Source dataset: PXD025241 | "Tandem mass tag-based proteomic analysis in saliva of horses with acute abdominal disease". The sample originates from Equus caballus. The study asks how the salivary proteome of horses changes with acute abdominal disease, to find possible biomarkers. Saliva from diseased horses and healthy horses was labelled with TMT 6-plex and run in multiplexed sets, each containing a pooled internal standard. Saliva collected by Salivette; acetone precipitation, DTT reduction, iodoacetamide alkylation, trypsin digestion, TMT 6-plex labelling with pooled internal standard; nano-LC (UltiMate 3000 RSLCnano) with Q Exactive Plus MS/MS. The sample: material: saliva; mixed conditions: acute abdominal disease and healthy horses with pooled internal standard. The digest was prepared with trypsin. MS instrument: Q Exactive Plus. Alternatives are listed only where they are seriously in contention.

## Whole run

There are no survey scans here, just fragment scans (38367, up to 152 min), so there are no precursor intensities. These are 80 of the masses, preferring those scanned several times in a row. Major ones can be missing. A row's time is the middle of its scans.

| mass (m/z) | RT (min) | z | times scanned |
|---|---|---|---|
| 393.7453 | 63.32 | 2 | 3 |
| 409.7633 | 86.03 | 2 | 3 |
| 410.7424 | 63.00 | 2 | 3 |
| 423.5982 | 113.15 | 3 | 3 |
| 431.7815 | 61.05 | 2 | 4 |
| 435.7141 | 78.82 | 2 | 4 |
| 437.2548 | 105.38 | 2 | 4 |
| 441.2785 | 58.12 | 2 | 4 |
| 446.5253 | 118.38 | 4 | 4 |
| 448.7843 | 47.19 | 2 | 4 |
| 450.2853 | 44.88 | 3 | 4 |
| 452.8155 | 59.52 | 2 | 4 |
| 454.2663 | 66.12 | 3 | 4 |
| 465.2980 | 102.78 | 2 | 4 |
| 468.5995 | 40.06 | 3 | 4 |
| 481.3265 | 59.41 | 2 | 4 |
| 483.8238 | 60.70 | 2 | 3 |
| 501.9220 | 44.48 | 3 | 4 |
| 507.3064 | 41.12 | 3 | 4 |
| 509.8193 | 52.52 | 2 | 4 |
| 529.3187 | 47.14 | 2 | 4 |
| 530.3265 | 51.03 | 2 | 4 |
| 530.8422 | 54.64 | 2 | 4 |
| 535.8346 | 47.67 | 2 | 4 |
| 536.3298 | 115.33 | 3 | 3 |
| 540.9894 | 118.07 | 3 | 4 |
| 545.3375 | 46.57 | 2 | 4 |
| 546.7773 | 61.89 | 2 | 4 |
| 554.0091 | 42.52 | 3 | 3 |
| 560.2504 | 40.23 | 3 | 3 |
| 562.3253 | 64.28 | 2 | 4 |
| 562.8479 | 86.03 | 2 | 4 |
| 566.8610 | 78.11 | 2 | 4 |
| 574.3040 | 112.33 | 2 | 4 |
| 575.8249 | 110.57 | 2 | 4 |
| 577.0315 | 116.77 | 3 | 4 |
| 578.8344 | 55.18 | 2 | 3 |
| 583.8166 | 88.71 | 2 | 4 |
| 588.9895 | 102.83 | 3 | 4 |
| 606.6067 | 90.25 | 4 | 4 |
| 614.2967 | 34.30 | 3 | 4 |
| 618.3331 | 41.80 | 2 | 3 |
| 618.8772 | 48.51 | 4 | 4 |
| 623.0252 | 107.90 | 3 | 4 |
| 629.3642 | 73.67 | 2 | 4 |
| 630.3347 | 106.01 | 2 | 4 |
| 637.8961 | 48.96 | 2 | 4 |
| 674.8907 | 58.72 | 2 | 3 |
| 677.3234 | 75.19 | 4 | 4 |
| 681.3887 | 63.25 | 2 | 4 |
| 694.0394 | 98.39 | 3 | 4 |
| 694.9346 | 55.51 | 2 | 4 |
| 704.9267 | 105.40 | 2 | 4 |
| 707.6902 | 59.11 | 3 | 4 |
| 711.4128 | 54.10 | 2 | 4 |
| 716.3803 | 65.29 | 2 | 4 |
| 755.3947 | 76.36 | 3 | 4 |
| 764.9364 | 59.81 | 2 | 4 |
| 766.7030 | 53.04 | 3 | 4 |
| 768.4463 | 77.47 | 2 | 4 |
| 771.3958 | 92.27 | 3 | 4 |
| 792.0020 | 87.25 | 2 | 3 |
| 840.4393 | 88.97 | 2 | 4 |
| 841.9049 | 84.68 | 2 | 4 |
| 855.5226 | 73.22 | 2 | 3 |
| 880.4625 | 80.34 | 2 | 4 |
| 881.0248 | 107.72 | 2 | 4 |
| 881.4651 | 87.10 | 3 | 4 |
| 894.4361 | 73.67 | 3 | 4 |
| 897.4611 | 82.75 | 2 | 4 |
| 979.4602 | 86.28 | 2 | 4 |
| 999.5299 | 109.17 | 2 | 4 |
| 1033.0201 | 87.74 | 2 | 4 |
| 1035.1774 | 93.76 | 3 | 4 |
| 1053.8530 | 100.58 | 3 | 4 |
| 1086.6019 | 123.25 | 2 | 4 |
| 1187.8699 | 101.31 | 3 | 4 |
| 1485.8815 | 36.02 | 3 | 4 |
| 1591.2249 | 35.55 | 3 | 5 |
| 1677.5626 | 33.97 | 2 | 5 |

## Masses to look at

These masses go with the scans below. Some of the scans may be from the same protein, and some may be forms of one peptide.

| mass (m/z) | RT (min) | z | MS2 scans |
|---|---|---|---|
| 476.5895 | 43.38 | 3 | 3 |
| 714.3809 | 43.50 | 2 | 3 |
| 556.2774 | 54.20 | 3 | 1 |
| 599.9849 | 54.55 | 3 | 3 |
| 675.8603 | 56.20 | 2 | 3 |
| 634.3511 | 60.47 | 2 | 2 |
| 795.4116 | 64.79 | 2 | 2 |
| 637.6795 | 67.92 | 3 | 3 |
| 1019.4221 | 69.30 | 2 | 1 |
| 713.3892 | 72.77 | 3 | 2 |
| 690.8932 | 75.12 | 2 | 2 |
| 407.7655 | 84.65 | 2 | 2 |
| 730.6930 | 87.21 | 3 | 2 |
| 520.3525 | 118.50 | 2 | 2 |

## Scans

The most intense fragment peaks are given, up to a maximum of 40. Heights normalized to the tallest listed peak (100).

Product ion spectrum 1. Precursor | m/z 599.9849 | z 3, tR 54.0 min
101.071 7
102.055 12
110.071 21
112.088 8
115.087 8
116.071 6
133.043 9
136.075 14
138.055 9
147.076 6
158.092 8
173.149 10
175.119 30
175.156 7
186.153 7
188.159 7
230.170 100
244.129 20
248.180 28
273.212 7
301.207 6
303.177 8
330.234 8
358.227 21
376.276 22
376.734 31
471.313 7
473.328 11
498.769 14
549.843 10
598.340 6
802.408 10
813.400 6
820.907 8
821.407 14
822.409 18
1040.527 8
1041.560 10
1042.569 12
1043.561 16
Top candidate: [TMT6plex]-QLESDEDGK[TMT6plex]YR, confident, 99%
From: Lipid-binding serum glycoprotein N-terminal domain-containing protein (LOC111769984, A0A9L0SGN5)
Peak assignments: 101.07 (Imm-Q) | 102.06 (Imm-E) | 112.09 (Imm-R-NH3) | 136.08 (Imm-Y) | 158.09 (y1-NH3) | 175.12 (y1) | 230.17 (whole tag) | 330.23 (a1) | 358.23 (b1) | 376.73 (y4++) | 471.31 (b2) | 498.77 (y6++) | 802.41 (b5)

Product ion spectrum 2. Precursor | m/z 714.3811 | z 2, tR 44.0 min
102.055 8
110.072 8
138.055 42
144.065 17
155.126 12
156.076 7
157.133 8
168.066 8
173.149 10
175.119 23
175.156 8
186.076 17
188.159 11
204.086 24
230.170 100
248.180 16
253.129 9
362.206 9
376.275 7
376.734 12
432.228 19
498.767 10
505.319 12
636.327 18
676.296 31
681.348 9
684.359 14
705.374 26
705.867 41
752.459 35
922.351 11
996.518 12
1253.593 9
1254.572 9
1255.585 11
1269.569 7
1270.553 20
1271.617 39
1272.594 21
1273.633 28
Top candidate: none found

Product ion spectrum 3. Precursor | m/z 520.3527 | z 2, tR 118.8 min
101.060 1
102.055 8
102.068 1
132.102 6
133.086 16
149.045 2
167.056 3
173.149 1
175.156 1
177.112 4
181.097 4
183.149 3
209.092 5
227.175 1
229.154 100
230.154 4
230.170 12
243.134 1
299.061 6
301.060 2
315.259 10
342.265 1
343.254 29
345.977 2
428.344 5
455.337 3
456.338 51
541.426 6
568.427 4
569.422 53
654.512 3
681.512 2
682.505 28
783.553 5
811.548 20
Top candidate: [TMT6plex]-LLILEPL, confident, 98%
From: Lipid-binding serum glycoprotein N-terminal domain-containing protein (LOC111769984, A0A9L0SGN5) (or a close relative)
Peak assignments: 102.06 (Imm-E) | 132.10 (y1) | 227.18 (LI internal) | 229.15 (y2) | 230.17 (whole tag) | 243.13 (LE internal) | 315.26 (a1) | 343.25 (b1) | 428.34 (a2) | 456.34 (b2) | 541.43 (a3) | 569.42 (b3) | 654.51 (a4) | 682.51 (b4) | 783.55 (a5) | 811.55 (b5)

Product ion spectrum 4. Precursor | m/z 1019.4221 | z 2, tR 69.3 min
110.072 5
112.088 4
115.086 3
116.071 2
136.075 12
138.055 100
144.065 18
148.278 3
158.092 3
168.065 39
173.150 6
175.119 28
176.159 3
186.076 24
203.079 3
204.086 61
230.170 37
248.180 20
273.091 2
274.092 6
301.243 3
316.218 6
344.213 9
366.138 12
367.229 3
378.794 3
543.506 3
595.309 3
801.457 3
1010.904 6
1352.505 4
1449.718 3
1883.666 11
Top candidate: no peptide assigned

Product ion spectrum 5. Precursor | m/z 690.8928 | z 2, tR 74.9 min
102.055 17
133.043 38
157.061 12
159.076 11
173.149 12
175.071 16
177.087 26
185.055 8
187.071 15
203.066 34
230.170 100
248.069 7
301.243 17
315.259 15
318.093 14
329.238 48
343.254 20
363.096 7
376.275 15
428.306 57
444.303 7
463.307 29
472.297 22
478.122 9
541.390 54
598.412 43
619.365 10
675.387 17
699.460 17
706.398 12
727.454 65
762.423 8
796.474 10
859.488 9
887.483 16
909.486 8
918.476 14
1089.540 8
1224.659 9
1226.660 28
Top candidate: [TMT6plex]-LEFSPDSK[TMT6plex], confident, 99%
From: Lipid-binding serum glycoprotein N-terminal domain-containing protein (LOC111769984, A0A9L0SGN5)
Peak assignments: 102.06 (Imm-E) | 230.17 (whole tag) | 315.26 (a1) | 343.25 (b1) | 376.28 (y1) | 444.30 (a2) | 463.31 (y2) | 472.30 (b2) | 619.37 (b3) | 675.39 (y4) | 706.40 (b4) | 762.42 (y5) | 909.49 (y6) | 918.48 (b6)

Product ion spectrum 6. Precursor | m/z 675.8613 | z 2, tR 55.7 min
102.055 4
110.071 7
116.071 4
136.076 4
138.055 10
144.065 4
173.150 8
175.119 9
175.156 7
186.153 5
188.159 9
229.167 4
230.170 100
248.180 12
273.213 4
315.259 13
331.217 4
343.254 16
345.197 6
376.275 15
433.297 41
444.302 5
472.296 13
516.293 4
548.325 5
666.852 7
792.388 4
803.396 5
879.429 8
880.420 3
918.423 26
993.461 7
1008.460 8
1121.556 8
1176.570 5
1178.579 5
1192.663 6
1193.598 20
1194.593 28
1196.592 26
Top candidate: [TMT6plex]-LESDEDGK[TMT6plex], confident, 99%
From: Lipid-binding serum glycoprotein N-terminal domain-containing protein (LOC111769984, A0A9L0SGN5)
Peak assignments: 102.06 (Imm-E) | 230.17 (whole tag) | 315.26 (a1) | 343.25 (b1) | 376.28 (y1) | 433.30 (y2) | 444.30 (a2) | 472.30 (b2) | 548.33 (y3) | 666.85 (parent-H2O++) | 792.39 (y5) | 803.40 (b5) | 879.43 (y6) | 918.42 (b6) | 1008.46 (y7)

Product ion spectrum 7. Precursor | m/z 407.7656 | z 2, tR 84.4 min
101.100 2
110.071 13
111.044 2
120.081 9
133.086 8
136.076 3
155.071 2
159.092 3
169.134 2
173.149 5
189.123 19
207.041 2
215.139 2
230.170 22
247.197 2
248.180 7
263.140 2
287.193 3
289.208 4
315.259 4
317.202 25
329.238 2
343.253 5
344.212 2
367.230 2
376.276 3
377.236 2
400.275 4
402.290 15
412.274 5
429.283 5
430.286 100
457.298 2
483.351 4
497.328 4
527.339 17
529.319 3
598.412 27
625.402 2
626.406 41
Top candidate: not identified

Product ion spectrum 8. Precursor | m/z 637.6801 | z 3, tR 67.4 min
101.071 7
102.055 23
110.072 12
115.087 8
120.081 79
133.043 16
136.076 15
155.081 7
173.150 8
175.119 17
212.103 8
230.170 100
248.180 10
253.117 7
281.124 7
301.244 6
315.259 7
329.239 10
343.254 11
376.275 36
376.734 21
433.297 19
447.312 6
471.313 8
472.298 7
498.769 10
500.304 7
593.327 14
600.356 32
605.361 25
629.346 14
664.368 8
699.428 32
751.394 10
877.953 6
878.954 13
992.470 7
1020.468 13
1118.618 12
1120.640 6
Relative to scan 1, the neutral mass is about 113.09 Da heavier. Shared peaks include that scan's y1, y4++ and y6++. Moved by the same mass: scan 1's b1 to 471.31 (b2 here).
Top candidate: [TMT6plex]-LQLESDEDGK[TMT6plex]YR, leaning, 70%
From: Lipid-binding serum glycoprotein N-terminal domain-containing protein (LOC111769984, A0A9L0SGN5), if the peptide is right
Peak assignments: 101.07 (Imm-Q) | 102.06 (Imm-E) | 136.08 (Imm-Y) | 175.12 (y1) | 230.17 (whole tag) | 315.26 (a1) | 343.25 (b1) | 376.73 (y4++) | 471.31 (b2) | 498.77 (y6++)

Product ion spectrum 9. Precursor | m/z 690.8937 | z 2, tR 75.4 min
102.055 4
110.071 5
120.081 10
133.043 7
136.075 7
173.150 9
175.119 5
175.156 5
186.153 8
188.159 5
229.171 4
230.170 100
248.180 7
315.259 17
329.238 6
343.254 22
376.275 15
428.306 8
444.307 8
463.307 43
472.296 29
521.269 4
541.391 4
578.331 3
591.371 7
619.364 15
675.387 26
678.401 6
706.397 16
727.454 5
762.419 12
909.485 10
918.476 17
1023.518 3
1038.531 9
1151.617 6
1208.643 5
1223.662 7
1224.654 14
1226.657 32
The same precursor as scan 5. Recurring here: that scan's b3, b4, b6, y1, y2, y4, y5 and y6.
Top candidate: [TMT6plex]-LEFSPDSK[TMT6plex], confident, 99%
From: Lipid-binding serum glycoprotein N-terminal domain-containing protein (LOC111769984, A0A9L0SGN5)
Peak assignments: 102.06 (Imm-E) | 120.08 (Imm-F) | 230.17 (whole tag) | 315.26 (a1) | 343.25 (b1) | 376.28 (y1) | 463.31 (y2) | 472.30 (b2) | 578.33 (y3) | 591.37 (a3) | 619.36 (b3) | 675.39 (y4) | 678.40 (a4) | 706.40 (b4) | 762.42 (y5) | 909.49 (y6) | 918.48 (b6) | 1038.53 (y7)

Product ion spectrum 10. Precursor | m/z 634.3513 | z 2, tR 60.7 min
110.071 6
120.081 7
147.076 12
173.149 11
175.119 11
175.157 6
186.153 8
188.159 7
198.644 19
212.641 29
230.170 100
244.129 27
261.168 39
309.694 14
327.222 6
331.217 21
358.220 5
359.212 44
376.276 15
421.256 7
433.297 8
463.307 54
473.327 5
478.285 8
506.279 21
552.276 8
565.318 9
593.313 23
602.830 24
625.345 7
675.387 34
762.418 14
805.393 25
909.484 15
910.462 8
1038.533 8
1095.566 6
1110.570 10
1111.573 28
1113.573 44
Compared with scan 5, this peptide measures about 113.08 Da lighter. Recurring here: scan 5's y1, y2, y4, y5 and y6. Moved by the same mass: that scan's b2 to 359.21 (b1 here), b3 to 506.28 (b2 here), b4 to 593.31 (b3 here), b6 to 805.39 (b5 here).
Top candidate: [TMT6plex]-EFSPDSK[TMT6plex], confident, 98%
From: Lipid-binding serum glycoprotein N-terminal domain-containing protein (LOC111769984, A0A9L0SGN5)
Peak assignments: 120.08 (Imm-F) | 230.17 (whole tag) | 331.22 (a1) | 359.21 (b1) | 376.28 (y1) | 463.31 (y2) | 478.29 (a2) | 506.28 (b2) | 565.32 (a3) | 593.31 (b3) | 625.35 (parent-H2O++) | 675.39 (y4) | 762.42 (y5) | 805.39 (b5) | 909.48 (y6)

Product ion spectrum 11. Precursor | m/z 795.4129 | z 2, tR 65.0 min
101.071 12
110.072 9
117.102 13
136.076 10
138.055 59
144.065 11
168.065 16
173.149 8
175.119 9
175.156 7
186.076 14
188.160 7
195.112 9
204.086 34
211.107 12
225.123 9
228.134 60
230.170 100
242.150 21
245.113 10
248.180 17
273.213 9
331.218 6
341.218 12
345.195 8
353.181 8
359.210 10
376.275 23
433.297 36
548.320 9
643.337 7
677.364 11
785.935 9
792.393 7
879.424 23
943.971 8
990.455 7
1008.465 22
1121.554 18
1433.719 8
Compared with scan 6, the neutral mass is about 239.10 Da heavier. The peaks in common include that scan's y1, y2, y3, y5, y6 and y7.
Top candidate: VQLQLESDEDGK[TMT6plex], confident, 99%
From: Lipid-binding serum glycoprotein N-terminal domain-containing protein (LOC111769984, A0A9L0SGN5)
Peak assignments: 101.07 (Imm-Q) | 211.11 (b2-NH3) | 228.13 (b2) | 230.17 (whole tag) | 341.22 (b3) | 376.28 (y1) | 433.30 (y2) | 548.32 (y3) | 677.36 (y4) | 792.39 (y5) | 879.42 (y6) | 990.46 (y7-H2O) | 1008.47 (y7) | 1121.55 (y8)

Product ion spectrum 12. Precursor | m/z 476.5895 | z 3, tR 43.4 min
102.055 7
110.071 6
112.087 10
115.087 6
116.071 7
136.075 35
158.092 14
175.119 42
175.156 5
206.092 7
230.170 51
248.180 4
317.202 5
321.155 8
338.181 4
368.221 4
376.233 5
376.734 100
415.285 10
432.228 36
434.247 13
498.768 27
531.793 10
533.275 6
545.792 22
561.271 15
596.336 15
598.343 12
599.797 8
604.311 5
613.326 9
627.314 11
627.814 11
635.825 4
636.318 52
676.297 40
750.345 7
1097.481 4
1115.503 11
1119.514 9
Relative to scan 1, the neutral mass is about 370.19 Da lighter. Recurring here: scan 1's y1, y4++ and y6++. Shifted by that mass: that scan's b5 to 432.23 (b2 here).
Top candidate: [TMT6plex]-SDEDGK[TMT6plex]YR, confident, 99%
From: Lipid-binding serum glycoprotein N-terminal domain-containing protein (LOC111769984, A0A9L0SGN5)
Peak assignments: 102.06 (Imm-E) | 112.09 (Imm-R-NH3) | 136.08 (Imm-Y) | 158.09 (y1-NH3) | 175.12 (y1) | 230.17 (whole tag) | 317.20 (b1) | 321.16 (y2-NH3) | 338.18 (y2) | 368.22 (y4-NH3++) | 376.73 (y4++) | 415.29 (GK[TMT6plex] internal) | 432.23 (b2) | 434.25 (y5++) | 498.77 (y6++) | 533.28 (a3) | 545.79 (b6++) | 561.27 (b3) | 676.30 (b4)

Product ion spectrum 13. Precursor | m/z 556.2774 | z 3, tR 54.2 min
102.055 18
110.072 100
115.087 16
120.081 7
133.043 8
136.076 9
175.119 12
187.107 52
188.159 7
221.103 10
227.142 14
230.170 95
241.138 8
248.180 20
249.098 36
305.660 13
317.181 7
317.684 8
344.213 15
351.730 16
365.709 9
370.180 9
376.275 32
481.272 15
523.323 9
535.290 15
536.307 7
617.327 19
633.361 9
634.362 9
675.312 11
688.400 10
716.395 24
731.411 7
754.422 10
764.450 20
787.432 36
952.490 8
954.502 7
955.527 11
Top candidate: unknown

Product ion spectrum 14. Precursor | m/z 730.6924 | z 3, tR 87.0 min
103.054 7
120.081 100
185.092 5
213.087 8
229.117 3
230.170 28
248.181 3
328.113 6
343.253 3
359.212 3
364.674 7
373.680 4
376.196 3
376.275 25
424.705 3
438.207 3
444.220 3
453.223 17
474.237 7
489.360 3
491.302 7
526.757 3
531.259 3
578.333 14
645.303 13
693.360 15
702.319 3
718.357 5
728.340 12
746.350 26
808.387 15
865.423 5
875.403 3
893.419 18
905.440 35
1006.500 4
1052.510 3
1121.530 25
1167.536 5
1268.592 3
Top candidate: unknown

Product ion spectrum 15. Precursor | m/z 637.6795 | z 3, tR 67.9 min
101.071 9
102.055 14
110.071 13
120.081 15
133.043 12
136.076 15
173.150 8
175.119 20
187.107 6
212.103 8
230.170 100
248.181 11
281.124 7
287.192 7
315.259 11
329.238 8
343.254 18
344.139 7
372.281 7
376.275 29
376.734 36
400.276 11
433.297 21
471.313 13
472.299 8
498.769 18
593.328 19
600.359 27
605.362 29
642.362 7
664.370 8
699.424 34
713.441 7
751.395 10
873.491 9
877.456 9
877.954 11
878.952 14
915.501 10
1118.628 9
Relative to scan 1, the neutral mass is about 113.08 Da heavier. Recurring here: that scan's y1, y4++ and y6++. Moved by the same mass: that scan's b1 to 471.31 (b2 here), b5 to 915.50 (b6 here).
Top candidate: [TMT6plex]-LQLESDEDGK[TMT6plex]YR, confident, 98%
From: Lipid-binding serum glycoprotein N-terminal domain-containing protein (LOC111769984, A0A9L0SGN5)
Peak assignments: 101.07 (Imm-Q) | 102.06 (Imm-E) | 136.08 (Imm-Y) | 175.12 (y1) | 230.17 (whole tag) | 315.26 (a1) | 343.25 (b1) | 376.73 (y4++) | 471.31 (b2) | 498.77 (y6++) | 713.44 (b4) | 915.50 (b6)

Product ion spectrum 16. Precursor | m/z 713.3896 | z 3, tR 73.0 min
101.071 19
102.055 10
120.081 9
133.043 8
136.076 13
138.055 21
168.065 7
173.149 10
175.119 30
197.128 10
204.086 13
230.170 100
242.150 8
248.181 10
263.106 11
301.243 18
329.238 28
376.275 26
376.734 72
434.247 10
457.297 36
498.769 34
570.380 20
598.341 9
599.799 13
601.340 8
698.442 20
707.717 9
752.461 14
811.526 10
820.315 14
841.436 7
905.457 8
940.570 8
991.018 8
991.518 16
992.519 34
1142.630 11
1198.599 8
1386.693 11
Compared with scan 15, this peptide measures about 227.13 Da heavier. Shared peaks include scan 15's y1, y4++ and y6++. Moved by the same mass: scan 15's b1 to 570.38 (b3 here), b2 to 698.44 (b4 here), b4 to 940.57 (b6 here), b6 to 1142.63 (b8 here).
Top candidate: [TMT6plex]-VQLQLESDEDGK[TMT6plex]YR, confident, 99%
From: Lipid-binding serum glycoprotein N-terminal domain-containing protein (LOC111769984, A0A9L0SGN5)
Peak assignments: 101.07 (Imm-Q) | 102.06 (Imm-E) | 136.08 (Imm-Y) | 175.12 (y1) | 230.17 (whole tag) | 242.15 (QL internal) | 301.24 (a1) | 329.24 (b1) | 376.73 (y4++) | 434.25 (y5++) | 457.30 (b2) | 498.77 (y6++) | 570.38 (b3) | 599.80 (y8++) | 698.44 (b4) | 707.72 (parent-NH3+++) | 752.46 (y4) | 811.53 (b5) | 841.44 (y12++) | 905.46 (y13++) | 940.57 (b6) | 1142.63 (b8) | 1198.60 (y8) | 1386.69 (b10)

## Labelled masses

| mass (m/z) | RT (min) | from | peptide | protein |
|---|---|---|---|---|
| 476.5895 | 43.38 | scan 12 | [TMT6plex]-SDEDGK[TMT6plex]YR | Lipid-binding serum glycoprotein N-terminal domain-containing protein (A0A9L0SGN5) |
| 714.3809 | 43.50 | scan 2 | unknown | - |
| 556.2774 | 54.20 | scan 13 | unknown | - |
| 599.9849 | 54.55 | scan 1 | [TMT6plex]-QLESDEDGK[TMT6plex]YR | Lipid-binding serum glycoprotein N-terminal domain-containing protein (A0A9L0SGN5) |
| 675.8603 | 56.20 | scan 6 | [TMT6plex]-LESDEDGK[TMT6plex] | Lipid-binding serum glycoprotein N-terminal domain-containing protein (A0A9L0SGN5) |
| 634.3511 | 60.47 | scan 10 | [TMT6plex]-EFSPDSK[TMT6plex] | Lipid-binding serum glycoprotein N-terminal domain-containing protein (A0A9L0SGN5) |
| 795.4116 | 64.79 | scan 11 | VQLQLESDEDGK[TMT6plex] | Lipid-binding serum glycoprotein N-terminal domain-containing protein (A0A9L0SGN5) |
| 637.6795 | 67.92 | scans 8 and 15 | [TMT6plex]-LQLESDEDGK[TMT6plex]YR | Lipid-binding serum glycoprotein N-terminal domain-containing protein (A0A9L0SGN5) |
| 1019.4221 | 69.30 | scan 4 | unknown | - |
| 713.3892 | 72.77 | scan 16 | [TMT6plex]-VQLQLESDEDGK[TMT6plex]YR | Lipid-binding serum glycoprotein N-terminal domain-containing protein (A0A9L0SGN5) |
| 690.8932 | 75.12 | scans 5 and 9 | [TMT6plex]-LEFSPDSK[TMT6plex] | Lipid-binding serum glycoprotein N-terminal domain-containing protein (A0A9L0SGN5) |
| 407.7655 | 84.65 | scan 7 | unknown | - |
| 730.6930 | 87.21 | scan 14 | unknown | - |
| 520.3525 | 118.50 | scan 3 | [TMT6plex]-LLILEPL | Lipid-binding serum glycoprotein N-terminal domain-containing protein (A0A9L0SGN5) (or a close relative) |

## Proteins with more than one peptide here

- Scans 1, 3, 5, 6, 9, 10, 11, 12, 15 and 16: 9 peptides of Lipid-binding serum glycoprotein N-terminal domain-containing protein (LOC111769984, A0A9L0SGN5). These scans cover residues 159-166, 182-188 and 198-211 of its 292 residues. 1 of the peptides could also come from a close relative. Scan 8 may belong here too.